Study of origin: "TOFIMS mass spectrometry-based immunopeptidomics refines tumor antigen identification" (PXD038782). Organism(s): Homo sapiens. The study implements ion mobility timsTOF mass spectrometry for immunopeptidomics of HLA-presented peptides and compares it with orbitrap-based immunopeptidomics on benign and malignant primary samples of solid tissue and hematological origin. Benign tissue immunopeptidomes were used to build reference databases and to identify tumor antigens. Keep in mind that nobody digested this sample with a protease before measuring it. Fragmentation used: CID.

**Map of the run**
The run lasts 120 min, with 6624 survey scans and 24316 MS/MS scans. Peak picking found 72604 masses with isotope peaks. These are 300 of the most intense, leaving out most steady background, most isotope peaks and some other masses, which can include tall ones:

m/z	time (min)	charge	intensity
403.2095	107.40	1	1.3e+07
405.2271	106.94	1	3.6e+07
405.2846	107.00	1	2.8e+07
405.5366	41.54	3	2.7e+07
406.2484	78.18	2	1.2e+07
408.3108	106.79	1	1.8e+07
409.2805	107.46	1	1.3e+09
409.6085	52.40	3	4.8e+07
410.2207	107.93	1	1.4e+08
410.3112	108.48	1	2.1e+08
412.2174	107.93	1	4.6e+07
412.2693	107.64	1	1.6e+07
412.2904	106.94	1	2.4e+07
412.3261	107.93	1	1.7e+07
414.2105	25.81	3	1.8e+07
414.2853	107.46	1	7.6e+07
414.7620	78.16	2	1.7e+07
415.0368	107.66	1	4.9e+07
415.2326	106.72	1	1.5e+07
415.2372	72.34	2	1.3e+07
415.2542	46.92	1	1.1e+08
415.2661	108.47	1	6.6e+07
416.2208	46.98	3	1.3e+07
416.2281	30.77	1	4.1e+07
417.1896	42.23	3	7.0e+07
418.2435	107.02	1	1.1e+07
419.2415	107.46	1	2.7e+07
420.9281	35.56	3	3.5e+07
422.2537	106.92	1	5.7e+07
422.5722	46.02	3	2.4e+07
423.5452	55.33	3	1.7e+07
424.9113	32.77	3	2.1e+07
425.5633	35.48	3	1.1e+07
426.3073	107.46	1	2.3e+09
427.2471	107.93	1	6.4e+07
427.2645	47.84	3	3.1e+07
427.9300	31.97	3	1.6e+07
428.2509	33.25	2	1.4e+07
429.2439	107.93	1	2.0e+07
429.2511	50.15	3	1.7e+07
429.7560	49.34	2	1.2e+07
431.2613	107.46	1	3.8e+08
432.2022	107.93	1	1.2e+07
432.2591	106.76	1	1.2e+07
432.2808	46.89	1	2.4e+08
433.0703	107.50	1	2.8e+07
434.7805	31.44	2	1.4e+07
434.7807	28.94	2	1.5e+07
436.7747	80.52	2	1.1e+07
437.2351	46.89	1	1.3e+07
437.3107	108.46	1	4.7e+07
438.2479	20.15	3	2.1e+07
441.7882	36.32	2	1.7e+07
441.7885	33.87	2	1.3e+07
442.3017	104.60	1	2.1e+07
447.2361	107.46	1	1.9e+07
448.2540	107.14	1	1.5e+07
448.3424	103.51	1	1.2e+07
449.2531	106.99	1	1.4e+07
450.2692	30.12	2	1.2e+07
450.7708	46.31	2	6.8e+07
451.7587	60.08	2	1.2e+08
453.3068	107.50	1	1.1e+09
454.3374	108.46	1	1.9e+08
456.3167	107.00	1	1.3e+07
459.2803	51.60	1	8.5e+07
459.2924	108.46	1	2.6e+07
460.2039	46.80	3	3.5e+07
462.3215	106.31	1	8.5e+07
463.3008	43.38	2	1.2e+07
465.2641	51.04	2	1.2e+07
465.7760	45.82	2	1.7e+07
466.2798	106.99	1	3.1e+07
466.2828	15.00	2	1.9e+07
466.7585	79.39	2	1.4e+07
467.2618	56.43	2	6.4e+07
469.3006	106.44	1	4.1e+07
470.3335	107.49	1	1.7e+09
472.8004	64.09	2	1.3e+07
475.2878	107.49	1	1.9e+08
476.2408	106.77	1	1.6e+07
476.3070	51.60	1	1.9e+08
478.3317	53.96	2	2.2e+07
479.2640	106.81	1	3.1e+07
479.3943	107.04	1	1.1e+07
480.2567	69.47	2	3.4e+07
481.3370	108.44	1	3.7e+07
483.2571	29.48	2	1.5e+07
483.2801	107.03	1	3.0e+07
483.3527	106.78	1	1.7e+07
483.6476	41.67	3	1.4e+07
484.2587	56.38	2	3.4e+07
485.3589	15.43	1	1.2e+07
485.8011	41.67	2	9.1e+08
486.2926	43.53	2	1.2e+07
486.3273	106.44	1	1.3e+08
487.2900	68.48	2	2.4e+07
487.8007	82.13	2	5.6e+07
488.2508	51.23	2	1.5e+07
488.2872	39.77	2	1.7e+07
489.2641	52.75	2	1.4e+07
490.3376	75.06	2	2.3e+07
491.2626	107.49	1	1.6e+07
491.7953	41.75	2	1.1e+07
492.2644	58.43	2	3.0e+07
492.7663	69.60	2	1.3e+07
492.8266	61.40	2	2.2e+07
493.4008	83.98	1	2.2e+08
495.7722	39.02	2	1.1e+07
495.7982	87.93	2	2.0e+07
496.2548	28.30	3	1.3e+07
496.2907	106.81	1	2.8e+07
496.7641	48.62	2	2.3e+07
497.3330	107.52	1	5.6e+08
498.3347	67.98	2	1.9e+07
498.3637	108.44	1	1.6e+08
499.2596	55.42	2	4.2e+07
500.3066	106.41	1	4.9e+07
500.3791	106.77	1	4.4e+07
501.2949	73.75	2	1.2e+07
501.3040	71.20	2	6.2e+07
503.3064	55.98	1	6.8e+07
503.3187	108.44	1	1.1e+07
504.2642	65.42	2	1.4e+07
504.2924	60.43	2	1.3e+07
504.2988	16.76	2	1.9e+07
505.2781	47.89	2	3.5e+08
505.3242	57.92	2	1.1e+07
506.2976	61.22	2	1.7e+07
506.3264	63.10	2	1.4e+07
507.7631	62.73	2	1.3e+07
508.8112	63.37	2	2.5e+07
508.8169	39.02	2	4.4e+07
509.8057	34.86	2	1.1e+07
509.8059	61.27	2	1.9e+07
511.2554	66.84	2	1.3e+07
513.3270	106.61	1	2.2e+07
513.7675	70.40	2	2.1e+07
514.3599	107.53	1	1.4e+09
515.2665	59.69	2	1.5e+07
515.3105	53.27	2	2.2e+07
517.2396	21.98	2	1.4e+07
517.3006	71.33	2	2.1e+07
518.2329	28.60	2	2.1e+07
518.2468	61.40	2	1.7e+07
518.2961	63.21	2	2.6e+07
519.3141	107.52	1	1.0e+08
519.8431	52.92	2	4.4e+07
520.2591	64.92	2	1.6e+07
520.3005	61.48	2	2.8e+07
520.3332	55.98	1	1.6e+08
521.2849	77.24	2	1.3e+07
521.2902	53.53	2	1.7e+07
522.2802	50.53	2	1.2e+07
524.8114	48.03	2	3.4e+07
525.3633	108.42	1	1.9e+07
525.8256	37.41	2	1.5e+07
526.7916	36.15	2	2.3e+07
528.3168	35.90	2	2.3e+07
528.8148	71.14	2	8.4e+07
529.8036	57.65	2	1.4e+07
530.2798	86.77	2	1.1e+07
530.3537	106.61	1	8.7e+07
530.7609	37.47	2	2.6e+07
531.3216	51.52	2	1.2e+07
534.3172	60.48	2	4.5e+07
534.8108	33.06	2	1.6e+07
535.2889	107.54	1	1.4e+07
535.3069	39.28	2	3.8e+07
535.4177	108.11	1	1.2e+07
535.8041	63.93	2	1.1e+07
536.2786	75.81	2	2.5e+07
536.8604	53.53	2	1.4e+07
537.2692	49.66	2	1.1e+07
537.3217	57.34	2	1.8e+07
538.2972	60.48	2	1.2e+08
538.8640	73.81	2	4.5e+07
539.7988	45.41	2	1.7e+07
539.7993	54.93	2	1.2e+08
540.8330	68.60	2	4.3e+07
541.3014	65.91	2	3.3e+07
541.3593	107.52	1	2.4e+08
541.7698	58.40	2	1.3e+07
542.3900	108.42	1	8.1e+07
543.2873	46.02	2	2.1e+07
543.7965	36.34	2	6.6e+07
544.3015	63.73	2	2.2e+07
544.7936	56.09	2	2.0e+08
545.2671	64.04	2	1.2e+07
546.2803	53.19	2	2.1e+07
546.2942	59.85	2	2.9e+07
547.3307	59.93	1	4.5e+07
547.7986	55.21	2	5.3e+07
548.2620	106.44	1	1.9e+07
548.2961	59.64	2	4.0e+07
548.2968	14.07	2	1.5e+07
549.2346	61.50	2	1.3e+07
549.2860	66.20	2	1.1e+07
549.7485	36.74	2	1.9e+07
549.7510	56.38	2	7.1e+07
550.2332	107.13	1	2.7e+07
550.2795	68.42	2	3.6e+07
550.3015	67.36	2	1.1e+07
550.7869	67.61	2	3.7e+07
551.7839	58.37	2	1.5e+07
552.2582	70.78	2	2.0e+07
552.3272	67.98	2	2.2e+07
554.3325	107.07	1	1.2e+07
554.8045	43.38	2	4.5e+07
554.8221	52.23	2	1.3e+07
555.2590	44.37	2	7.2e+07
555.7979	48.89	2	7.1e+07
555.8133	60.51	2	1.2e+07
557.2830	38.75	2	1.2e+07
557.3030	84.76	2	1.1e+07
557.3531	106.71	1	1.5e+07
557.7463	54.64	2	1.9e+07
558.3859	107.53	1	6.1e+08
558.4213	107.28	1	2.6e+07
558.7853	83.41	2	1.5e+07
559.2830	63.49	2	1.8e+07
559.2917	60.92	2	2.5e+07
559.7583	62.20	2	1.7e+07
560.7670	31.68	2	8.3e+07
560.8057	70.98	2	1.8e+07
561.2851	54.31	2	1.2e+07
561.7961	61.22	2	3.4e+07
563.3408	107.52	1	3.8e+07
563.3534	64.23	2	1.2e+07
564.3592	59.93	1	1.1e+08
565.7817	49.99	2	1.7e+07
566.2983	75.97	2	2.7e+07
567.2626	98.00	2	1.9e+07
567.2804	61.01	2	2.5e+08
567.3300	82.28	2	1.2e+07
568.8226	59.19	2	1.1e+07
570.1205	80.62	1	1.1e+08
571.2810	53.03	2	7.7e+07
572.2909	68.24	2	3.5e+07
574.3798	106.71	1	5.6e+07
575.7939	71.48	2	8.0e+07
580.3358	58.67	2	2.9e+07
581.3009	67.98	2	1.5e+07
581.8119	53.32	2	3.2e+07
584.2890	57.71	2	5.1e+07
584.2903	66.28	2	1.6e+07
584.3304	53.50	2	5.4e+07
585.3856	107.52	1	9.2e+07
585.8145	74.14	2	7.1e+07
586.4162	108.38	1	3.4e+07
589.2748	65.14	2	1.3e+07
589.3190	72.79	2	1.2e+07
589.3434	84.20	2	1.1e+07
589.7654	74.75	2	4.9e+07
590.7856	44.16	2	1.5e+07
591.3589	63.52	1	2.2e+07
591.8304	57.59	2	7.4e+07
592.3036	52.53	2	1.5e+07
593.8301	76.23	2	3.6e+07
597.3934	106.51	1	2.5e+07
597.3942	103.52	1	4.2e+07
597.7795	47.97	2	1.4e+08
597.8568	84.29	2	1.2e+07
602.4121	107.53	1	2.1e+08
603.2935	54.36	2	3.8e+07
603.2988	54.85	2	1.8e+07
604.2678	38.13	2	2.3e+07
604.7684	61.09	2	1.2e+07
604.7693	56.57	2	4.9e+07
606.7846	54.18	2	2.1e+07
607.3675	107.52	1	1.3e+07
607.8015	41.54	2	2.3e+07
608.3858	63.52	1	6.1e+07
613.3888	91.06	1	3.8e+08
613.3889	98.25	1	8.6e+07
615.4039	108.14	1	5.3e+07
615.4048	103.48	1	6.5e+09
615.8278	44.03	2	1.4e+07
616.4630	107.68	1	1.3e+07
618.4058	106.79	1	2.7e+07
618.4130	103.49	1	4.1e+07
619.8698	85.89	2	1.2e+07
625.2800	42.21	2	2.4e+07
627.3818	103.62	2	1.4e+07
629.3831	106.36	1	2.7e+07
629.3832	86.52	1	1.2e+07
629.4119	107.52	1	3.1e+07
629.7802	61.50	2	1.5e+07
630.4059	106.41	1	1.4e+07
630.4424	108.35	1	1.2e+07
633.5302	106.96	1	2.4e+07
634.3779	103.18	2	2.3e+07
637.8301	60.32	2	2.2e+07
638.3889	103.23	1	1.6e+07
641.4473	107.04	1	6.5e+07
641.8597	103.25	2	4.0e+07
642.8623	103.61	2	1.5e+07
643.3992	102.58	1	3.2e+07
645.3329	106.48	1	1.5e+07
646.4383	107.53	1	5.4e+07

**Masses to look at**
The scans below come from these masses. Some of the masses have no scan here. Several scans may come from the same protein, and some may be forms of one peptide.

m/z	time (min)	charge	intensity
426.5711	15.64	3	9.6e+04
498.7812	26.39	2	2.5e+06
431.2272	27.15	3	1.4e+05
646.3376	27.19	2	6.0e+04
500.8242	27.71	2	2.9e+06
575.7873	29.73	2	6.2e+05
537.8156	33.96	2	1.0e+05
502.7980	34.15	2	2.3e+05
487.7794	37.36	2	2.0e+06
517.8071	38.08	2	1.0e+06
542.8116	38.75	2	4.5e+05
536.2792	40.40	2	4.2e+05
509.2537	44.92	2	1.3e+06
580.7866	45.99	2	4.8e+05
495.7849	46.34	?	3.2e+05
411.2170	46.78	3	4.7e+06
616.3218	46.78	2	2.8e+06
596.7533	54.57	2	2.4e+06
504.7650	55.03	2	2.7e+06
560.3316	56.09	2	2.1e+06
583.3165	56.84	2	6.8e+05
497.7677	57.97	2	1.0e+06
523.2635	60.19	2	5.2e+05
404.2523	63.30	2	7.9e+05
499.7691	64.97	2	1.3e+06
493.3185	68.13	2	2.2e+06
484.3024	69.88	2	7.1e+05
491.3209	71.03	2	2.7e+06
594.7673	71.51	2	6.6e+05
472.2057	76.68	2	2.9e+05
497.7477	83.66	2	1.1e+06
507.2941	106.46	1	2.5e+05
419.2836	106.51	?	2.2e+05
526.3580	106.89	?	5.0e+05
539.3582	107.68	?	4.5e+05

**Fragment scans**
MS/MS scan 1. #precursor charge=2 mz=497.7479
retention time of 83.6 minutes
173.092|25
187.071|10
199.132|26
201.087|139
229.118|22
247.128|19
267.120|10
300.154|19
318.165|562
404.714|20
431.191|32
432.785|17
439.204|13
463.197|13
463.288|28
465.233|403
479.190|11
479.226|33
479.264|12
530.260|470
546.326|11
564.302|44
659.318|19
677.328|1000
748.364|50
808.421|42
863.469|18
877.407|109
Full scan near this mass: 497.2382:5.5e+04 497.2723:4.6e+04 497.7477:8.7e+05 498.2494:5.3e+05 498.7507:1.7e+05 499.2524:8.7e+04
Peak assignments:
* 247.13 = y2
* 318.17 = y3
* 465.23 = y4
* 564.30 = y5
* 808.42 = y7
* 187.07 = b2
* 431.19 = b4
* 530.26 = b5
* 677.33 = b6
* 748.36 = b7
* 877.41 = b8
* 229.12 = y2-H2O
* 300.15 = y3-H2O
* 659.32 = b6-H2O
* 173.09 = int. AE-CO
* 201.09 = int. AE
Sequence: DAPFVFAEV (0.99)
Source protein: Coagulation factor XIII A chain (F13A1, P00488) (or a close relative)

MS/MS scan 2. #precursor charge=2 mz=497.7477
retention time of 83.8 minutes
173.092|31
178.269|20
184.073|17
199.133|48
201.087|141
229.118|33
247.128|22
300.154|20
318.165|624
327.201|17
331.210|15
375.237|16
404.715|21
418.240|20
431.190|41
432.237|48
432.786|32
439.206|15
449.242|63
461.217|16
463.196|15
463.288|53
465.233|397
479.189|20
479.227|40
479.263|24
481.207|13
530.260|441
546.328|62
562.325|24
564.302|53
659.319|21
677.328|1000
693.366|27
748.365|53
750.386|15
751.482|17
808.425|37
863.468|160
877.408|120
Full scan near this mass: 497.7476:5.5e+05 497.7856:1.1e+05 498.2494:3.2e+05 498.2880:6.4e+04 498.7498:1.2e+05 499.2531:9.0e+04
The same precursor as scan 1 and at about the same time. The peaks in common include scan 1's b6, b7, b8, y2, y3, y4, y5 and y7.
Peak assignments:
* 247.13 = y2
* 318.17 = y3
* 465.23 = y4
* 564.30 = y5
* 808.43 = y7
* 431.19 = b4
* 530.26 = b5
* 677.33 = b6
* 748.37 = b7
* 877.41 = b8
* 229.12 = y2-H2O
* 300.15 = y3-H2O
* 693.37 = y6-H2O
* 659.32 = b6-H2O
* 173.09 = int. AE-CO
* 201.09 = int. AE
Sequence: DAPFVFAEV (0.99)
Source protein: Coagulation factor XIII A chain (F13A1, P00488) (or a close relative)

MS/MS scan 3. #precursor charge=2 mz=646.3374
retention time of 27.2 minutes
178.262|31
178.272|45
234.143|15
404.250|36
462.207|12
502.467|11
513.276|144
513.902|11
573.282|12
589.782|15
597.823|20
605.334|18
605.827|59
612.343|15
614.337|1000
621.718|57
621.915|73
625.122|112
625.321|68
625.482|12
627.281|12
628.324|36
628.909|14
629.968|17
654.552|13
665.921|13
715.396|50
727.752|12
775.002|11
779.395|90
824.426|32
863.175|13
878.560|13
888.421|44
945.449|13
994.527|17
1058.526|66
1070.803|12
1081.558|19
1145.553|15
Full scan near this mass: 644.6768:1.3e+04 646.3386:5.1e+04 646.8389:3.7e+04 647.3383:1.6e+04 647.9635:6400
Peak assignments:
* 234.14 = y2
* 404.25 = y4
* 779.40 = y7
* 513.28 = b4
* 612.34 = b5
* 888.42 = b7
* 945.45 = b8
* 1058.53 = b9
* 1145.55 = b10
* 573.28 = b10^2+
* 715.40 = y7-CH4SO
* 824.43 = b7-CH4SO
* 994.53 = b9-CH4SO
* 1081.56 = b10-CH4SO
* 614.34 = p-CH4SO^2+
Sequence: RIQDVM[Oxidation]EGLSK (0.99)
Source protein: Pleckstrin homology domain-containing family A member 5 (PLEKHA5, Q9HAU0)

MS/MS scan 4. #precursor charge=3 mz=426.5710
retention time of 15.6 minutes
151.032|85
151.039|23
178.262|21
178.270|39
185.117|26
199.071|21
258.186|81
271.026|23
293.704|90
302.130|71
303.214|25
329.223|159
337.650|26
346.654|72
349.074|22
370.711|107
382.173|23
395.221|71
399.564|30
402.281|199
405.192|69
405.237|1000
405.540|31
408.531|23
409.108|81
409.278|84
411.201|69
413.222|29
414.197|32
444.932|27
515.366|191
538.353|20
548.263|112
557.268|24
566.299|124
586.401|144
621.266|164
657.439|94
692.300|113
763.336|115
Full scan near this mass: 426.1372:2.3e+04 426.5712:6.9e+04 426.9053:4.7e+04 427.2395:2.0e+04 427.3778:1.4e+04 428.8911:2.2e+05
Peak assignments:
* 303.21 = y2
* 402.28 = y3
* 515.37 = y4
* 258.19 = y4^2+
* 586.40 = y5
* 293.70 = y5^2+
* 657.44 = y6
* 329.22 = y6^2+
* 405.19 = b3
* 621.27 = b5
* 692.30 = b6
* 346.65 = b6^2+
* 763.34 = b7
* 382.17 = b7^2+
* 566.30 = b10^2+
* 557.27 = b5-CH4SO
* 302.13 = b5-H2O^2+
* 337.65 = b6-H2O^2+
* 405.24 = p-CH4SO^3+
Sequence: RTM[Oxidation]SEAALVRK (0.99)
Source protein: Ras association domain-containing protein 6 (RASSF6, Q6ZTQ3)

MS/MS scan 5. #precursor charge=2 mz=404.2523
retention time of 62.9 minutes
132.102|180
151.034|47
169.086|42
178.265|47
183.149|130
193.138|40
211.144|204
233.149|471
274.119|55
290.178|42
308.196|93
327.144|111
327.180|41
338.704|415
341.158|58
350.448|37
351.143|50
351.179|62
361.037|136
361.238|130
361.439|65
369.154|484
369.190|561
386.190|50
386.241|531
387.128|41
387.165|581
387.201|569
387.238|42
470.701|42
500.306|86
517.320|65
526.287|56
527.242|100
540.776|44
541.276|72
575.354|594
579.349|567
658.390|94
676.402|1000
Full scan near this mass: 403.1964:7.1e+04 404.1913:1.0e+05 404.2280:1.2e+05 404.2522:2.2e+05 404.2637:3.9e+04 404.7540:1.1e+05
Peak assignments:
* 132.10 = y1
* 233.15 = y2
* 500.31 = y5
* 211.14 = b2
* 308.20 = b3
* 575.35 = b6
* 676.40 = b7
* 579.35 = y6-H2O
* 387.24 = b4-H2O
* 658.39 = b7-H2O
* 183.15 = a2
Sequence: LPPPGLTI (0.45) / PLGPPLTL (0.35) / PLPIPGTL (0.10)
More than one peptide fits the precursor and some of the fragments.
Source protein: Microphthalmia-associated transcription factor (MITF, O75030), if the peptide is right

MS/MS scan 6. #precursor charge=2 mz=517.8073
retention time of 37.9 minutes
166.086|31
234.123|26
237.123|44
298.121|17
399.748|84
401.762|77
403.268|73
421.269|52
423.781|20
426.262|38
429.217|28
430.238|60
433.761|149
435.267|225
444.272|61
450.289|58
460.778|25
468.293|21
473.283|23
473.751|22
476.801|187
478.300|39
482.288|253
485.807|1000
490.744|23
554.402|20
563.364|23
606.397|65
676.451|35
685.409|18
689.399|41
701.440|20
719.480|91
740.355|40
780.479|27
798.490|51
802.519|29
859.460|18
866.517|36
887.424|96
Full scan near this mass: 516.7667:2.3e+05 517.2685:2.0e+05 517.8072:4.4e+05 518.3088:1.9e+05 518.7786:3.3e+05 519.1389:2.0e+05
Peak assignments:
* 166.09 = y1
* 237.12 = y2
* 478.30 = y4
* 606.40 = y5
* 719.48 = y6
* 866.52 = y7
* 433.76 = y7^2+
* 482.29 = y8^2+
* 429.22 = b4
* 685.41 = b6
* 798.49 = b7
* 399.75 = b7^2+
* 435.27 = b8^2+
* 802.52 = y7-CH4SO
* 401.76 = y7-CH4SO^2+
* 450.29 = y8-CH4SO^2+
* 298.12 = b3-H2O
* 780.48 = b7-H2O
* 426.26 = b8-H2O^2+
* 485.81 = p-CH4SO^2+
Sequence: APM[Oxidation]IKKIAF (0.99)
Source protein: Telomere-associated protein RIF1 (RIF1, Q5UIP0)

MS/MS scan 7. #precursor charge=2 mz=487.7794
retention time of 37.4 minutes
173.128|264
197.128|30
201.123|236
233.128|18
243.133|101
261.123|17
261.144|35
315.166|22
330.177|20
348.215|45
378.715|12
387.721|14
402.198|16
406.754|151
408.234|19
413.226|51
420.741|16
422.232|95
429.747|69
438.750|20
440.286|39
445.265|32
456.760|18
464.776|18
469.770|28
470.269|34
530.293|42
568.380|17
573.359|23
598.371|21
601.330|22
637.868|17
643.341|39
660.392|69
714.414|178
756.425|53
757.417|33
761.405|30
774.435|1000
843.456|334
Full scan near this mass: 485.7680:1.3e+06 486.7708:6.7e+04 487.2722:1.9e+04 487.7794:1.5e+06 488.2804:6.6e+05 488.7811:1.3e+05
Peak assignments:
* 261.14 = y2
* 445.27 = y4
* 573.36 = y5
* 660.39 = y6
* 774.44 = y7
* 387.72 = y7^2+
* 201.12 = b2
* 315.17 = b3
* 402.20 = b4
* 530.29 = b5
* 601.33 = b6
* 714.41 = b7
* 843.46 = b8
* 422.23 = b8^2+
* 243.13 = y2-H2O
* 756.43 = y7-H2O
* 378.72 = y7-H2O^2+
* 413.23 = b8-H2O^2+
* 173.13 = a2
* 330.18 = int. NSK
Sequence: TVNSKALEI (0.99)
Source protein: Guanylate-binding protein 4 (GBP4, Q96PP9)

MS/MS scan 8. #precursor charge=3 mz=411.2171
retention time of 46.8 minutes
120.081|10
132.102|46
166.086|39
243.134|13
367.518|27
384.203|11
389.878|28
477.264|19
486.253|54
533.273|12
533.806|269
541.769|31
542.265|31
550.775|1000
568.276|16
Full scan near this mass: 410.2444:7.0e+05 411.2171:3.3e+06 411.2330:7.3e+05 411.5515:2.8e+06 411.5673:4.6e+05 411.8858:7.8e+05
Peak assignments:
* 132.10 = y1
* 568.28 = b4
* 486.25 = b7^2+
* 550.78 = b8^2+
* 243.13 = y2-H2O
* 541.77 = b8-H2O^2+
* 542.27 = b8-NH3^2+
* 533.27 = int. FEKQ
* 120.08 = immonium F
Sequence: KYFEKQFEL (0.90)
Source protein: Deoxyribonuclease TATDN1 (TATDN1, Q6P1N9)

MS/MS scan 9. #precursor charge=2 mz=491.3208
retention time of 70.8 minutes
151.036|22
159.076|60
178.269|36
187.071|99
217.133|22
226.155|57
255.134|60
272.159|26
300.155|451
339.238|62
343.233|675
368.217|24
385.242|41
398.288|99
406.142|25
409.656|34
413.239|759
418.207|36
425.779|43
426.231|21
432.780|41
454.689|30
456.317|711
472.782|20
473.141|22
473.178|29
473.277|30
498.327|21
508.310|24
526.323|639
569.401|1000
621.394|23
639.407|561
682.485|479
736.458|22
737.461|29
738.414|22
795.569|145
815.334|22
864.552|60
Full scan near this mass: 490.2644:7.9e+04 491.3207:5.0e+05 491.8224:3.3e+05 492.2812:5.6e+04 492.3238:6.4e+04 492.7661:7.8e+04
Peak assignments:
* 343.23 = y3
* 456.32 = y4
* 569.40 = y5
* 682.49 = y6
* 795.57 = y7
* 398.29 = y7^2+
* 187.07 = b2
* 300.16 = b3
* 413.24 = b4
* 526.32 = b5
* 639.41 = b6
* 736.46 = b7
* 864.55 = b8
* 432.78 = b8^2+
* 508.31 = b5-H2O
* 621.39 = b6-H2O
* 159.08 = a2
* 272.16 = a3
* 385.24 = a4
* 498.33 = a5
* 226.16 = int. PK
* 339.24 = int. IPK
Sequence: DALLIIPKV (0.99)
Source protein: T-complex protein 1 subunit zeta (CCT6A, P40227) (or a close relative)

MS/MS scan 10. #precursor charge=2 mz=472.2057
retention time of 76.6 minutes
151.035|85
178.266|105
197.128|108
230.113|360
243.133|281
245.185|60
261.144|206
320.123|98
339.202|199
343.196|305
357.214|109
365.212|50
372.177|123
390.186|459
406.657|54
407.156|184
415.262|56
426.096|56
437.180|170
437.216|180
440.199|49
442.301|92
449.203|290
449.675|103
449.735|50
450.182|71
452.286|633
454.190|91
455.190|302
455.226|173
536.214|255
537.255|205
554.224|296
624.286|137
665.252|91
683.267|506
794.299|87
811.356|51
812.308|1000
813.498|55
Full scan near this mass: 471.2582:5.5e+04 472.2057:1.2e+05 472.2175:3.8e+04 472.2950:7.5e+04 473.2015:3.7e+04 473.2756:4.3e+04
Peak assignments:
* 261.14 = y2
* 390.19 = y3
* 537.26 = y4
* 624.29 = y5
* 320.12 = b3
* 407.16 = b4
* 554.22 = b5
* 683.27 = b6
* 812.31 = b7
* 243.13 = y2-H2O
* 372.18 = y3-H2O
* 536.21 = b5-H2O
* 665.25 = b6-H2O
* 794.30 = b7-H2O
Sequence: DGFSFEEI (0.99)
Source protein: Cullin-4A (CUL4A, Q13619)

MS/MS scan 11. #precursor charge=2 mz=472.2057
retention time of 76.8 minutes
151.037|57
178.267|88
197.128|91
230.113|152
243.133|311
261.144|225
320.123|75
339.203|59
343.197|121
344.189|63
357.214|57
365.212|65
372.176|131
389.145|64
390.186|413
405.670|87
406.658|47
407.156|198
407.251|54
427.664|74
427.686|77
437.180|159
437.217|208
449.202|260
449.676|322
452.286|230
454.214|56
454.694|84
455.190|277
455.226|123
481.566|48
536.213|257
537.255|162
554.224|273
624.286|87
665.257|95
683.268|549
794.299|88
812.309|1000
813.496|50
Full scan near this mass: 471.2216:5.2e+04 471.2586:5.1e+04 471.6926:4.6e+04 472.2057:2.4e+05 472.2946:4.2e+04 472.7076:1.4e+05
Same precursor as scan 10 and at about the same time. The peaks in common include that scan's b4, b5, b6, b7, y2, y3, y4 and y5.
Peak assignments:
* 261.14 = y2
* 390.19 = y3
* 537.26 = y4
* 624.29 = y5
* 320.12 = b3
* 407.16 = b4
* 554.22 = b5
* 683.27 = b6
* 812.31 = b7
* 243.13 = y2-H2O
* 372.18 = y3-H2O
* 389.15 = b4-H2O
* 536.21 = b5-H2O
* 665.26 = b6-H2O
* 794.30 = b7-H2O
Sequence: DGFSFEEI (0.98)
Source protein: Cullin-4A (CUL4A, Q13619)

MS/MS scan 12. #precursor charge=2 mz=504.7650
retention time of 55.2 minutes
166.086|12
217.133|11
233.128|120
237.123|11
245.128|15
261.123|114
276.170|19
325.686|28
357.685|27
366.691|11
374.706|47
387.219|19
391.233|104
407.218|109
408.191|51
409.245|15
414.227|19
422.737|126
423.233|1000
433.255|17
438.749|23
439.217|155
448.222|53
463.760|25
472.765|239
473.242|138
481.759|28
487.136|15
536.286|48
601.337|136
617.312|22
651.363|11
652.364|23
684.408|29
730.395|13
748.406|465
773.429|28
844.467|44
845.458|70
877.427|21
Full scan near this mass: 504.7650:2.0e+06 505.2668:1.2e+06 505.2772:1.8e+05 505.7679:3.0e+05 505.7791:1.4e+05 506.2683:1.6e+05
Peak assignments:
* 473.24 = y4
* 601.34 = y5
* 748.41 = y6
* 374.71 = y6^2+
* 845.46 = y7
* 423.23 = y7^2+
* 261.12 = b2
* 408.19 = b3
* 536.29 = b4
* 730.40 = b6
* 877.43 = b7
* 439.22 = b7^2+
* 409.25 = y4-CH4SO
* 684.41 = y6-CH4SO
* 391.23 = y7-CH4SO^2+
* 233.13 = a2
* 472.77 = p-CH4SO^2+
* 217.13 = int. PF-CO
* 245.13 = int. PF
* 276.17 = int. FK
Sequence: YPFKPPM[Oxidation]I (0.99)
Source protein: Ubiquitin/ISG15-conjugating enzyme E2 L6 (UBE2L6, O14933)

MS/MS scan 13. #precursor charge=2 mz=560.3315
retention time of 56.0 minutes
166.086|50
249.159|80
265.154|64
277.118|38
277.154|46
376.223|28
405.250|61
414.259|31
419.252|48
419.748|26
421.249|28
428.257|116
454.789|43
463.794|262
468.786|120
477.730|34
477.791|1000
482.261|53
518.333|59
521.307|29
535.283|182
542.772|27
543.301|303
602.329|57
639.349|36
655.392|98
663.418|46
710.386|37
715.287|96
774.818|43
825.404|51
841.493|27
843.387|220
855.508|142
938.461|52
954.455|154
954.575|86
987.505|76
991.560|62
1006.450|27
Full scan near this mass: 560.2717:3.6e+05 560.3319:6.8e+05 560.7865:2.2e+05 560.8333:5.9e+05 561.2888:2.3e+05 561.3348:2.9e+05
Peak assignments:
* 166.09 = y1
* 265.15 = y2
* 602.33 = y5
* 991.56 = y8
* 405.25 = b3
* 518.33 = b4
* 655.39 = b5
* 855.51 = b7
* 428.26 = b7^2+
* 954.58 = b8
* 477.79 = b8^2+
* 419.25 = b7-H2O^2+
* 419.75 = b7-NH3^2+
* 468.79 = b8-H2O^2+
* 249.16 = int. YL-CO
* 277.15 = int. YL
Sequence: KYLLHSLVF (0.99)
Source protein: Peroxisomal acyl-coenzyme A oxidase 3 (ACOX3, O15254)

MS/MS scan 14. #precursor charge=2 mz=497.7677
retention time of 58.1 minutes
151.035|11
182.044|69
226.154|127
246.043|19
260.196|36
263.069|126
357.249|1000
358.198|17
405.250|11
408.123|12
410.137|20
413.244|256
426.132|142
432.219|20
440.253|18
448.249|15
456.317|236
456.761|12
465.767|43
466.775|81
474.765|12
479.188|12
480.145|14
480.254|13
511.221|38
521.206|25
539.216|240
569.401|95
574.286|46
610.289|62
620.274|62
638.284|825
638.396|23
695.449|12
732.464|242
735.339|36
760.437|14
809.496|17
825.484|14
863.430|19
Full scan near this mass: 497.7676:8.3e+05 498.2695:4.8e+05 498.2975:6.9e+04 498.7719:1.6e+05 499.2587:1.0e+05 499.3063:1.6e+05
Peak assignments:
* 260.20 = y2
* 357.25 = y3
* 456.32 = y4
* 569.40 = y5
* 732.46 = y6
* 440.25 = y7^2+
* 263.07 = b2
* 426.13 = b3
* 539.22 = b4
* 638.28 = b5
* 735.34 = b6
* 863.43 = b7
* 432.22 = b7^2+
* 408.12 = b3-H2O
* 521.21 = b4-H2O
* 574.29 = b5-CH4SO
* 620.27 = b5-H2O
* 511.22 = a4
* 610.29 = a5
* 465.77 = p-CH4SO^2+
* 226.15 = int. PK
Sequence: DM[Oxidation]YLVPKL (0.99)
Source protein: DNA-directed RNA polymerase III subunit RPC3 (POLR3C, Q9BUI4)

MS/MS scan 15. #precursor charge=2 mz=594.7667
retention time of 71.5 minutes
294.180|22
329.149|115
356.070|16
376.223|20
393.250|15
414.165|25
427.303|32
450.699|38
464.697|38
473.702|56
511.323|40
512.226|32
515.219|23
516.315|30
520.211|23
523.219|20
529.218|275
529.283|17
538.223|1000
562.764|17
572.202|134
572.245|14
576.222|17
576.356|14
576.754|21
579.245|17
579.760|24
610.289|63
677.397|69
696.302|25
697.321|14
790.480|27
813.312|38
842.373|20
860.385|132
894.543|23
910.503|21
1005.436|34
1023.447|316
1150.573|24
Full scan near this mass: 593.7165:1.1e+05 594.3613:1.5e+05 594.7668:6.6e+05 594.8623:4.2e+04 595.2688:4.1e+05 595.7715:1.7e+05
Peak assignments:
* 329.15 = y2
* 579.25 = y4
* 813.31 = y6
* 376.22 = b3
* 610.29 = b5
* 697.32 = b6
* 860.39 = b7
* 1023.45 = b8
* 842.37 = b7-H2O
* 1005.44 = b8-H2O
* 562.76 = p-CH4SO^2+
* 414.17 = int. SYY
Sequence: VYLSM[Oxidation]SYYF (0.99)
Source protein: Ferritin heavy chain (FTH1, P02794)
Further peaks fit a co-eluting peptide: GVLQLGNIVFK, 2+, precursor 594.36. Ions: y2 294.18, y3 393.25, b5 511.32, y6 677.40, y7 790.48, b9 894.54

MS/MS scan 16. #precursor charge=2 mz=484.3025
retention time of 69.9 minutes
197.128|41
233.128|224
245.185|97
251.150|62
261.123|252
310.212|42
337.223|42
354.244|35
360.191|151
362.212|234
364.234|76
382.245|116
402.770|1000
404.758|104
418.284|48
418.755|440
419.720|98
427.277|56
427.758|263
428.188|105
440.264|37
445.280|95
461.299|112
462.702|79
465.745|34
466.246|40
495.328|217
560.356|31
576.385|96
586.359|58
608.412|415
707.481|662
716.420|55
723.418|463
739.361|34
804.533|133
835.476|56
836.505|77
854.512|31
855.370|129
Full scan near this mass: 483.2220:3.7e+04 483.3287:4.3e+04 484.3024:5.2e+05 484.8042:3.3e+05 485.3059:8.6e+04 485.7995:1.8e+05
Peak assignments:
* 245.19 = y2
* 382.25 = y3
* 495.33 = y4
* 608.41 = y5
* 707.48 = y6
* 354.24 = y6^2+
* 804.53 = y7
* 402.77 = y7^2+
* 261.12 = b2
* 360.19 = b3
* 586.36 = b5
* 723.42 = b6
* 362.21 = b6^2+
* 836.51 = b7
* 418.76 = b7^2+
* 364.23 = y3-H2O
* 233.13 = a2
* 197.13 = int. PV
* 251.15 = int. IH
* 310.21 = int. PVI
* 560.36 = int. PVIIH
Sequence: YPVIIHLI (0.99)
Source protein: Very long chain fatty acid elongase 1 (ELOVL1, Q9BW60)

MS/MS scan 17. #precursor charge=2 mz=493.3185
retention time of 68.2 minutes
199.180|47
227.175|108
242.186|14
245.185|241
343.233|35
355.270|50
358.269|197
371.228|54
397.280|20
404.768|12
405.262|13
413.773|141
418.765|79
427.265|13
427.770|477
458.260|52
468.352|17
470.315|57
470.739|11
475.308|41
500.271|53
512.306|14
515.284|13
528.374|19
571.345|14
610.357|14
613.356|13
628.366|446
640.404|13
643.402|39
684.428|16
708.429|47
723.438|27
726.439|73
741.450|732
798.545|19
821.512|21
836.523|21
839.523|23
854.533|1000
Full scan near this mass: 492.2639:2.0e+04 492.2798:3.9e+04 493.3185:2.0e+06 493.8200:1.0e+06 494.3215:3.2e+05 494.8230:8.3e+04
Peak assignments:
* 245.19 = y2
* 358.27 = y3
* 528.37 = y5
* 643.40 = y6
* 343.23 = b3
* 458.26 = b4
* 515.28 = b5
* 628.37 = b6
* 741.45 = b7
* 371.23 = b7^2+
* 854.53 = b8
* 427.77 = b8^2+
* 227.18 = y2-H2O
* 839.52 = y8-H2O
* 610.36 = b6-H2O
* 723.44 = b7-H2O
* 836.52 = b8-H2O
* 418.77 = b8-H2O^2+
* 397.28 = int. GILL
Sequence: KTIDGILLL (0.98)
Source protein: Cullin-4A (CUL4A, Q13619) (or a close relative)

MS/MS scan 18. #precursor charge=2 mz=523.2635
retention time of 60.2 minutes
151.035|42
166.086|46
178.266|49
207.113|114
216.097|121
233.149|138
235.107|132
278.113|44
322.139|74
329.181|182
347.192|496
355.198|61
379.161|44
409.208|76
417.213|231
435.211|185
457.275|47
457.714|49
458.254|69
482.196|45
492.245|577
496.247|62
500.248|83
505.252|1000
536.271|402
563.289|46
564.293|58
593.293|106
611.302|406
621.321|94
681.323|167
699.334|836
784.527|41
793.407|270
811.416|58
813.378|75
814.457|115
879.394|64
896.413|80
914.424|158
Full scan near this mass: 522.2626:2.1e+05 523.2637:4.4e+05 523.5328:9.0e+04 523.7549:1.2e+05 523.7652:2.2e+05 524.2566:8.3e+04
Peak assignments:
* 233.15 = y2
* 347.19 = y3
* 611.30 = y5
* 811.42 = y7
* 235.11 = b2
* 322.14 = b3
* 536.27 = b5
* 699.33 = b6
* 813.38 = b7
* 914.42 = b8
* 329.18 = y3-H2O
* 492.25 = y4-H2O
* 593.29 = y5-H2O
* 793.41 = y7-H2O
* 417.21 = b4-H2O
* 681.32 = b6-H2O
* 896.41 = b8-H2O
* 207.11 = a2
* 216.10 = int. NT
* 278.11 = int. YN
* 379.16 = int. TYN
Sequence: AYSLTYNTI (0.99)
Source protein: Sestrin-2 (SESN2, P58004)

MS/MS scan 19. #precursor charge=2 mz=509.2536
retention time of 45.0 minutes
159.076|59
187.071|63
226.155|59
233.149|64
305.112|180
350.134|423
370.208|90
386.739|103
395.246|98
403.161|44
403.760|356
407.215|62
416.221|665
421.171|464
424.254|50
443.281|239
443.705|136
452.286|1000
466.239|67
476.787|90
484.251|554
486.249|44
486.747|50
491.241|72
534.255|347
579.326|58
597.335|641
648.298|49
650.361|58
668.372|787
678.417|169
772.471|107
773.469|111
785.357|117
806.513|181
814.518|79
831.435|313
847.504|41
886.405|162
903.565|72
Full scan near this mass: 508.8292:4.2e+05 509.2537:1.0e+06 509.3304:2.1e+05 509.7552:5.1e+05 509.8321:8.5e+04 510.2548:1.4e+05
Peak assignments:
* 233.15 = y2
* 370.21 = y3
* 484.25 = y4
* 597.34 = y5
* 668.37 = y6
* 831.44 = y7
* 416.22 = y7^2+
* 187.07 = b2
* 350.13 = b3
* 421.17 = b4
* 534.26 = b5
* 648.30 = b6
* 785.36 = b7
* 886.41 = b8
* 443.71 = b8^2+
* 466.24 = y4-H2O
* 579.33 = y5-H2O
* 650.36 = y6-H2O
* 407.22 = y7-H2O^2+
* 403.16 = b4-H2O
* 159.08 = a2
Sequence: DAYALNHTL (0.99)
Source protein: POU domain class 2-associating factor 1 (POU2AF1, Q16633)
Further peaks fit a co-eluting peptide: IPKSKFLAL, 2+, precursor 508.83. Ions: y6 678.42, y7 806.51, b7 814.52, y8 903.57

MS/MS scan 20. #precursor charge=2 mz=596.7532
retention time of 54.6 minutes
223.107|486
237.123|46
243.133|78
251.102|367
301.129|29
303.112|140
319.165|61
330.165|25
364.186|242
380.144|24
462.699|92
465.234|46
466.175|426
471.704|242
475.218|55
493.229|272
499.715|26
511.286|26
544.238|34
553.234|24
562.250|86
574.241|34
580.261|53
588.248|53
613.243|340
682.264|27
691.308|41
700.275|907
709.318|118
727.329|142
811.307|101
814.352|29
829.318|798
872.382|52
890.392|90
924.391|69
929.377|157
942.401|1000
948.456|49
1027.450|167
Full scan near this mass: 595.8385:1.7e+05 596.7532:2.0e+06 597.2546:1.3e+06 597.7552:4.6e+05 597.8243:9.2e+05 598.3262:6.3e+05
Peak assignments:
* 303.11 = y2
* 466.18 = y3
* 613.24 = y4
* 700.28 = y5
* 829.32 = y6
* 942.40 = y7
* 471.70 = y7^2+
* 553.23 = y8^2+
* 251.10 = b2
* 364.19 = b3
* 493.23 = b4
* 580.26 = b5
* 727.33 = b6
* 890.39 = b7
* 1027.45 = b8
* 682.26 = y5-H2O
* 811.31 = y6-H2O
* 924.39 = y7-H2O
* 462.70 = y7-H2O^2+
* 475.22 = b4-H2O
* 562.25 = b5-H2O
* 709.32 = b6-H2O
* 872.38 = b7-H2O
* 223.11 = a2
* 465.23 = a4
* 243.13 = int. LE
* 301.13 = int. YH
* 330.17 = int. LES
Sequence: SYLESFYHM[Oxidation] (0.99)
Source protein: Endoplasmic reticulum aminopeptidase 2 (ERAP2, Q6P179)

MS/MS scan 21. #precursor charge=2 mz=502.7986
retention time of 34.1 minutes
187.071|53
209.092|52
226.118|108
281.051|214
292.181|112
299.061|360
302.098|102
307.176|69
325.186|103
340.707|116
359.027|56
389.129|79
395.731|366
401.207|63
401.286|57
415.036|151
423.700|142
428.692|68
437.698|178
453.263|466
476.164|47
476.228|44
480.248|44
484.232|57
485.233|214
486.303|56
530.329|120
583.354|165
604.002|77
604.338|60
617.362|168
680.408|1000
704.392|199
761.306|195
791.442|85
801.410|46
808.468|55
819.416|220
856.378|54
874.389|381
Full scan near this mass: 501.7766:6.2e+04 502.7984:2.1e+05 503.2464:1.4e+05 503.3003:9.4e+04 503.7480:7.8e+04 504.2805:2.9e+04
Peak assignments:
* 486.30 = y4
* 583.35 = y5
* 292.18 = y5^2+
* 680.41 = y6
* 340.71 = y6^2+
* 808.47 = y7
* 453.26 = y8^2+
* 325.19 = b3
* 791.44 = y7-NH3
* 395.73 = y7-H2O^2+
* 307.18 = b3-H2O
* 226.12 = int. PQ
Sequence: VPQPPPRTI (0.99)
Source protein: PWWP domain-containing protein 2B (PWWP2B, Q6NUJ5)
Further peaks fit a co-eluting peptide: DADSSERII, 2+, precursor 503.25. Ions: b2 187.07, b3 302.10, b4 389.13, y3 401.29, b5 476.16, y4 530.33, y5 617.36, y6 704.39, b7 761.31, y7 819.42, b8 874.39

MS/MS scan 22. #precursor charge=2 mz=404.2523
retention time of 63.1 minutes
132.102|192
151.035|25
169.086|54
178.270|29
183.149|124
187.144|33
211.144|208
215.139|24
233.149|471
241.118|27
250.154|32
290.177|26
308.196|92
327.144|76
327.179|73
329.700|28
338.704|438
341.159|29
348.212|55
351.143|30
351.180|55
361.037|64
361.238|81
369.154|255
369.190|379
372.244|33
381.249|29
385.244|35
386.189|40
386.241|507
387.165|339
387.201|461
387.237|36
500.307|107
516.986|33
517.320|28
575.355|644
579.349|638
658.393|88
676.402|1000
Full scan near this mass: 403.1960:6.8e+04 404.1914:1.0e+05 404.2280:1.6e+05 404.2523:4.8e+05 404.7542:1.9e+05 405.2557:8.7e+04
Peak assignments:
* 132.10 = y1
* 233.15 = y2
* 500.31 = y5
* 211.14 = b2
* 308.20 = b3
* 575.36 = b6
* 676.40 = b7
* 215.14 = y2-H2O
* 385.24 = y4-H2O
* 579.35 = y6-H2O
* 387.24 = b4-H2O
* 658.39 = b7-H2O
* 183.15 = a2
Sequence: LPPPGLTI (0.90)
Source protein: Microphthalmia-associated transcription factor (MITF, O75030)

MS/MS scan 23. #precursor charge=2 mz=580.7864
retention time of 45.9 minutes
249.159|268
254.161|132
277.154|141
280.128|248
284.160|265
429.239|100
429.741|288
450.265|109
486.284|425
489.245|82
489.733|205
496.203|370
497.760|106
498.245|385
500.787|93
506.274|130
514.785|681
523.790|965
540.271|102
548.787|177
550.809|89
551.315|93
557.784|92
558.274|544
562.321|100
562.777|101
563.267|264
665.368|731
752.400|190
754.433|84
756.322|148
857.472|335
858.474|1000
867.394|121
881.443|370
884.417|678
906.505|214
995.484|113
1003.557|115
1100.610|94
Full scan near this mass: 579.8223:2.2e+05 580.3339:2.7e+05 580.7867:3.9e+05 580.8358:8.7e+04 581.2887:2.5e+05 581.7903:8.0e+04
Peak assignments:
* 280.13 = y2
* 496.20 = y4
* 756.32 = y6
* 884.42 = y7
* 277.15 = b2
* 665.37 = b5
* 752.40 = b6
* 881.44 = b7
* 995.48 = b8
* 498.25 = b8^2+
* 867.39 = y7-NH3
* 489.25 = b8-H2O^2+
* 489.73 = b8-NH3^2+
* 249.16 = a2
* 548.79 = p-CH4SO^2+
Sequence: LYKM[Oxidation]LSENF (0.99)
Source protein: DNA-directed RNA polymerase III subunit RPC3 (POLR3C, Q9BUI4)

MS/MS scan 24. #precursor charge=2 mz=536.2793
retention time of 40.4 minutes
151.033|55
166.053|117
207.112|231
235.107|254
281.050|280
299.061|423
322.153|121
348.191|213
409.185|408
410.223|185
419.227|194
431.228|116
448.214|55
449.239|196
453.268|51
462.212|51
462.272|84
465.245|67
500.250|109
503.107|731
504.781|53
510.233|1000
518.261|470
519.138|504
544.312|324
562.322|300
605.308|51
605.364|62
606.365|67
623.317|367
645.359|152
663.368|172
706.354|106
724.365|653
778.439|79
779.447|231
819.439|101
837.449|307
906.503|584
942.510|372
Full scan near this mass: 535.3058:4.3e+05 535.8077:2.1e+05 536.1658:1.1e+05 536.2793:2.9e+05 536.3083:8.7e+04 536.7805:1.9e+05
Peak assignments:
* 166.05 = y1
* 322.15 = y2
* 409.19 = y3
* 510.23 = y4
* 623.32 = y5
* 724.37 = y6
* 837.45 = y7
* 419.23 = y7^2+
* 235.11 = b2
* 348.19 = b3
* 449.24 = b4
* 562.32 = b5
* 663.37 = b6
* 906.50 = b8
* 605.31 = y5-H2O
* 706.35 = y6-H2O
* 819.44 = y7-H2O
* 410.22 = y7-H2O^2+
* 431.23 = b4-H2O
* 544.31 = b5-H2O
* 645.36 = b6-H2O
* 207.11 = a2
Sequence: AYLTLTSRM[Oxidation] (0.99)
Source protein: Telomere-associated protein RIF1 (RIF1, Q5UIP0)

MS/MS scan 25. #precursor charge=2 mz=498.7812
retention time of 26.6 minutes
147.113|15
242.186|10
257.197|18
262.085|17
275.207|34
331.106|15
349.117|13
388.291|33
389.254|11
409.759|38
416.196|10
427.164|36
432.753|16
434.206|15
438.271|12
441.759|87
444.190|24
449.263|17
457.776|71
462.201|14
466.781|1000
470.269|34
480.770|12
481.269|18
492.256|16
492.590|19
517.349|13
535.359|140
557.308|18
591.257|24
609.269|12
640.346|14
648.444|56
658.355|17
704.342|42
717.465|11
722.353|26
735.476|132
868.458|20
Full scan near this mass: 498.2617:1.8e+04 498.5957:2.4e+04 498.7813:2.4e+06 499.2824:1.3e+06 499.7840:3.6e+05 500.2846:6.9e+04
Peak assignments:
* 147.11 = y1
* 275.21 = y2
* 388.29 = y3
* 535.36 = y4
* 648.44 = y5
* 349.12 = b3
* 462.20 = b4
* 609.27 = b5
* 722.35 = b6
* 257.20 = y2-H2O
* 517.35 = y4-H2O
* 331.11 = b3-H2O
* 444.19 = b4-H2O
* 591.26 = b5-H2O
* 658.36 = b6-CH4SO
* 704.34 = b6-H2O
* 434.21 = a4
* 466.78 = p-CH4SO^2+
* 389.25 = int. FLK
Sequence: SM[Oxidation]NLFLKK (0.65) / SM[Oxidation]LNFLKK (0.10)
The peaks leave doubt about the order of one residue pair.

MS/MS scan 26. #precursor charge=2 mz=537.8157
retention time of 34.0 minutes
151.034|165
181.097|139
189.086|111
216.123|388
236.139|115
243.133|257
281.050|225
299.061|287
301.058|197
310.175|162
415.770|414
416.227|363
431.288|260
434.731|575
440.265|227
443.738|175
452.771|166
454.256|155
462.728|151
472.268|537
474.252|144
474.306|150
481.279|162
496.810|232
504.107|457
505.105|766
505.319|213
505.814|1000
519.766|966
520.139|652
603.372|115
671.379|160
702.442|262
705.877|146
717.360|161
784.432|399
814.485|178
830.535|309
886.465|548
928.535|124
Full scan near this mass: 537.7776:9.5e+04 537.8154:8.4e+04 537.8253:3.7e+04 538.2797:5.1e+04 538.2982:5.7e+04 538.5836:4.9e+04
Peak assignments:
* 603.37 = y5
* 702.44 = y6
* 830.54 = y7
* 415.77 = y7^2+
* 814.49 = b7
* 243.13 = y2-H2O
* 181.10 = b2-CH4SO
* 505.81 = p-CH4SO^2+
Sequence: M[Oxidation]PKVKTIEL (0.99)
Source protein: Endoplasmic reticulum aminopeptidase 2 (ERAP2, Q6P179)

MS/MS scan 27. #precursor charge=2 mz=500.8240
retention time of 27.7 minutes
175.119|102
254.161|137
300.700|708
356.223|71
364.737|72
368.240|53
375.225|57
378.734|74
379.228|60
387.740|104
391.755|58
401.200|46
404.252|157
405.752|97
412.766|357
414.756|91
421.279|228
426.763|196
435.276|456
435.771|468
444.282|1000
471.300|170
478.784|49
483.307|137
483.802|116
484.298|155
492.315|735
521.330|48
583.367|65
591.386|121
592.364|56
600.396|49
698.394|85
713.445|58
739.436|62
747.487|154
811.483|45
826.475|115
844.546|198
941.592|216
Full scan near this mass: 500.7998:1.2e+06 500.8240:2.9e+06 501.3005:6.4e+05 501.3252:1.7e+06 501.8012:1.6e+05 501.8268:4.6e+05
Peak assignments:
* 591.39 = y5
* 747.49 = y6
* 844.55 = y7
* 254.16 = b2
* 378.73 = b6^2+
* 435.28 = b7^2+
* 521.33 = b4-NH3
* 592.36 = b5-NH3
* 739.44 = b6-NH3
* 426.76 = b7-NH3^2+
* 492.32 = p-NH3^2+
* 713.45 = int. PRKAFL
Sequence: RPRKAFLL (0.99)
Source protein: Protein disulfide-isomerase A4 (PDIA4, P13667)

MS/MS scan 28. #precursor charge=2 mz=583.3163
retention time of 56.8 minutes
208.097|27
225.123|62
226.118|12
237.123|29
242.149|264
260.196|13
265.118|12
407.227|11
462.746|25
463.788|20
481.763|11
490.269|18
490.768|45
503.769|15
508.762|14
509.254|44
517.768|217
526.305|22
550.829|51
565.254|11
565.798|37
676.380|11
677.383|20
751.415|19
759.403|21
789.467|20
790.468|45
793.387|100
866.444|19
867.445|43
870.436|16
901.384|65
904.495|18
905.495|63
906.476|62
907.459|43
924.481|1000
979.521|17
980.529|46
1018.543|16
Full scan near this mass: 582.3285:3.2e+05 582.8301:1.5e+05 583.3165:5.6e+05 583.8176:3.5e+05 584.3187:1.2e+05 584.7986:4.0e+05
Peak assignments:
* 407.23 = y3
* 924.48 = y7
* 462.75 = y7^2+
* 242.15 = b2
* 759.40 = b6
* 906.48 = b7
* 517.77 = b8^2+
* 907.46 = y7-NH3
* 225.12 = b2-NH3
* 508.76 = b8-H2O^2+
* 509.25 = b8-NH3^2+
* 226.12 = int. QP
* 793.39 = int. PKEYFQ
Sequence: LQPKEYFQL (0.98)
Source protein: Retinoic acid-induced protein 2 (RAI2, Q9Y5P3)

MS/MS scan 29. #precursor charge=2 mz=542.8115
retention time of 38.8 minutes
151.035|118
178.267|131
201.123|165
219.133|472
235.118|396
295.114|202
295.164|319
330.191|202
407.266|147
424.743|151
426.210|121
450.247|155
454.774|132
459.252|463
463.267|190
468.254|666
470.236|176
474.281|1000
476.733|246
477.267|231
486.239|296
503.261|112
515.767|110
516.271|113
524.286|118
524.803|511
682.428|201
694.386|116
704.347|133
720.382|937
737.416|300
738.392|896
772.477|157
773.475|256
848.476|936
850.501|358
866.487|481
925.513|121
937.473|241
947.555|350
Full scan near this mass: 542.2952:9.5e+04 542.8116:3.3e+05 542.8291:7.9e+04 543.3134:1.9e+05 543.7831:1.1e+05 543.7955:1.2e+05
Peak assignments:
* 219.13 = y2
* 737.42 = y6
* 850.50 = y7
* 947.56 = y8
* 474.28 = y8^2+
* 235.12 = b2
* 738.39 = b6
* 866.49 = b7
* 477.27 = b8^2+
* 201.12 = y2-H2O
* 330.19 = b3-H2O
* 720.38 = b6-H2O
* 848.48 = b7-H2O
* 424.74 = b7-H2O^2+
* 468.25 = b8-H2O^2+
Sequence: HPIYNIKSL (0.99)
Source protein: KRR1 small subunit processome component homolog (KRR1, Q13601)

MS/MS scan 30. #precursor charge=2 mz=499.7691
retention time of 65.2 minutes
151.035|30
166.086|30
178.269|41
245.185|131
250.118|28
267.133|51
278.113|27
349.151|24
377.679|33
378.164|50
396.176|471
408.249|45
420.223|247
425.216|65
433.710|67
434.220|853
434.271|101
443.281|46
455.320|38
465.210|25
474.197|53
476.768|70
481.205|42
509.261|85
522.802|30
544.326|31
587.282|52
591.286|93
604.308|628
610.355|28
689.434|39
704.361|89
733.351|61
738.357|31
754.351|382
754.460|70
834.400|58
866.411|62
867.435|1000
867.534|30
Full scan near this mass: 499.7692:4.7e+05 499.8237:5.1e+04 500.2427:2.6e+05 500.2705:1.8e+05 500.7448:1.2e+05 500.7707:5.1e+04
Peak assignments:
* 245.19 = y2
* 408.25 = y3
* 591.29 = b5
* 754.35 = b6
* 377.68 = b6^2+
* 867.44 = b7
* 434.22 = b7^2+
* 425.22 = b7-H2O^2+
Sequence: DARTFYII (0.80) / DYVRGYIL (0.05)
More than one peptide fits the precursor and some of the fragments.
Source protein: Trafficking protein particle complex subunit 5 (TRAPPC5, Q8IUR0), if the peptide is right
Further peaks fit a co-eluting peptide: LPVPHPILI, 2+, precursor 499.82. Ions: y4 455.32, b5 544.33, y6 689.43, b7 754.46

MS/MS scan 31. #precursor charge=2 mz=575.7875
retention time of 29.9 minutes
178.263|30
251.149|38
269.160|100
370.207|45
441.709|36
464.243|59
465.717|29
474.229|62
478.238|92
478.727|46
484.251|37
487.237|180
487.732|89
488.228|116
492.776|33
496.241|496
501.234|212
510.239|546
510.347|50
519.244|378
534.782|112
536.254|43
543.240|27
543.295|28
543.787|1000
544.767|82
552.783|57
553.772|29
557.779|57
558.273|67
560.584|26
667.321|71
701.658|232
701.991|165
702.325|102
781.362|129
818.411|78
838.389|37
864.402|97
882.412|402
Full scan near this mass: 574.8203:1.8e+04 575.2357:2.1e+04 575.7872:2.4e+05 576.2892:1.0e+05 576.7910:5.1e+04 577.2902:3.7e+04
Peak assignments:
* 269.16 = y2
* 370.21 = y3
* 484.25 = y4
* 667.32 = b5
* 781.36 = b6
* 882.41 = b7
* 441.71 = b7^2+
* 510.24 = b8^2+
* 251.15 = y2-H2O
* 818.41 = b7-CH4SO
* 864.40 = b7-H2O
* 501.23 = b8-H2O^2+
* 543.79 = p-CH4SO^2+
Sequence: RYM[Oxidation]SINTHL (0.99)
Source protein: Casein kinase I isoform gamma-1 (CSNK1G1, Q9HCP0) (or a close relative)

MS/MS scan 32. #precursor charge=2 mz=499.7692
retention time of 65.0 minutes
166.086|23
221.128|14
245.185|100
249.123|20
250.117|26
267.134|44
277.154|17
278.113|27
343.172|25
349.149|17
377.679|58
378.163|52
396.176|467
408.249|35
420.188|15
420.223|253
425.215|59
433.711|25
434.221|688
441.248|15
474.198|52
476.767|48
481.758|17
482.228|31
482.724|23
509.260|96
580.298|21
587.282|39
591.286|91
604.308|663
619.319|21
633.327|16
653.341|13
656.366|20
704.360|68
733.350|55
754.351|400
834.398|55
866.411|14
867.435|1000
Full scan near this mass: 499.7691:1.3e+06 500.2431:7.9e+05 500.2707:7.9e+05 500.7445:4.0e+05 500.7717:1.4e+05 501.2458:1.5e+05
Peak assignments:
* 245.19 = y2
* 408.25 = y3
* 656.37 = y5
* 343.17 = b3
* 591.29 = b5
* 754.35 = b6
* 377.68 = b6^2+
* 867.44 = b7
* 434.22 = b7^2+
* 425.22 = b7-H2O^2+
* 221.13 = int. TF-CO
* 249.12 = int. TF
* 277.15 = int. YI
Sequence: DARTFYII (0.98)
Source protein: Trafficking protein particle complex subunit 5 (TRAPPC5, Q8IUR0)

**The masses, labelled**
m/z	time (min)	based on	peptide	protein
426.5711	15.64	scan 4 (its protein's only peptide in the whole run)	RTM[Oxidation]SEAALVRK	RASSF6 (rests on one peptide)
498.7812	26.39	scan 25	SM[Oxidation]NLFLKK (uncertain)	-
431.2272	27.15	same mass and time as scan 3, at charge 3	RIQDVM[Oxidation]EGLSK	PLEKHA5
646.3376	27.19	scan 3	RIQDVM[Oxidation]EGLSK	PLEKHA5
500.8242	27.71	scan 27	RPRKAFLL	PDIA4
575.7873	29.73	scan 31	RYM[Oxidation]SINTHL	CSNK1G1 (or a close relative)
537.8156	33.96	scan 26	M[Oxidation]PKVKTIEL	ERAP2
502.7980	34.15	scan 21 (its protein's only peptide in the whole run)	VPQPPPRTI	PWWP2B (rests on one peptide)
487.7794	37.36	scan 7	TVNSKALEI	GBP4
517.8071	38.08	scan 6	APM[Oxidation]IKKIAF	RIF1
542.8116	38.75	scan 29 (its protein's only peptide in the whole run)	HPIYNIKSL	KRR1 (rests on one peptide)
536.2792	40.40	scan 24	AYLTLTSRM[Oxidation]	RIF1
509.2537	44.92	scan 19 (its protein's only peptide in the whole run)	DAYALNHTL	POU2AF1 (rests on one peptide)
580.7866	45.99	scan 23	LYKM[Oxidation]LSENF	POLR3C
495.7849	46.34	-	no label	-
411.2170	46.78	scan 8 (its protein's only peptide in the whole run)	KYFEKQFEL	TATDN1 (rests on one peptide)
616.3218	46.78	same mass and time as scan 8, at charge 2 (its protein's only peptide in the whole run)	KYFEKQFEL	TATDN1 (rests on one peptide)
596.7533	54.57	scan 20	SYLESFYHM[Oxidation]	ERAP2
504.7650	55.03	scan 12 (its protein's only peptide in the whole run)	YPFKPPM[Oxidation]I	UBE2L6 (rests on one peptide)
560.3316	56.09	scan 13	KYLLHSLVF	ACOX3
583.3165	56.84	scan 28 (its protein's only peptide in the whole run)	LQPKEYFQL	RAI2 (rests on one peptide)
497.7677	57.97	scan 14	DM[Oxidation]YLVPKL	POLR3C
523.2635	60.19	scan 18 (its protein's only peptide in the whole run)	AYSLTYNTI	SESN2 (rests on one peptide)
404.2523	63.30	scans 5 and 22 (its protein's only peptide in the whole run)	LPPPGLTI	MITF (rests on one peptide)
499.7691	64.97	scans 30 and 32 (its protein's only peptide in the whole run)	DARTFYII	TRAPPC5 (rests on one peptide)
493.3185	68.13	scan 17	KTIDGILLL	CUL4A (or a close relative)
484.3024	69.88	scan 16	YPVIIHLI	ELOVL1
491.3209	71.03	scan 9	DALLIIPKV	CCT6A (or a close relative)
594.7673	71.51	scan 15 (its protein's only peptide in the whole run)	VYLSM[Oxidation]SYYF	FTH1 (rests on one peptide)
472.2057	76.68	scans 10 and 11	DGFSFEEI	CUL4A
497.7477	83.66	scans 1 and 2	DAPFVFAEV	F13A1 (or a close relative)
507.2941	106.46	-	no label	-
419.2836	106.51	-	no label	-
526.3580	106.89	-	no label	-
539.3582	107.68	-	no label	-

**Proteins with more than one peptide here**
- Scans 6 and 24: 2 peptides of Telomere-associated protein RIF1 (RIF1, Q5UIP0). These scans cover residues 29-37 and 286-294 of its 2472 residues.
- Scans 10, 11 and 17: 2 peptides of Cullin-4A (CUL4A, Q13619). These scans cover residues 191-199 and 606-613 of its 759 residues. 1 of the peptides could also come from a close relative.
- Scans 14 and 23: 2 peptides of DNA-directed RNA polymerase III subunit RPC3 (POLR3C, Q9BUI4). These scans cover residues 186-193 and 395-403 of its 534 residues.
- Scans 20 and 26: 2 peptides of Endoplasmic reticulum aminopeptidase 2 (ERAP2, Q6P179). These scans cover residues 236-244 and 701-709 of its 960 residues.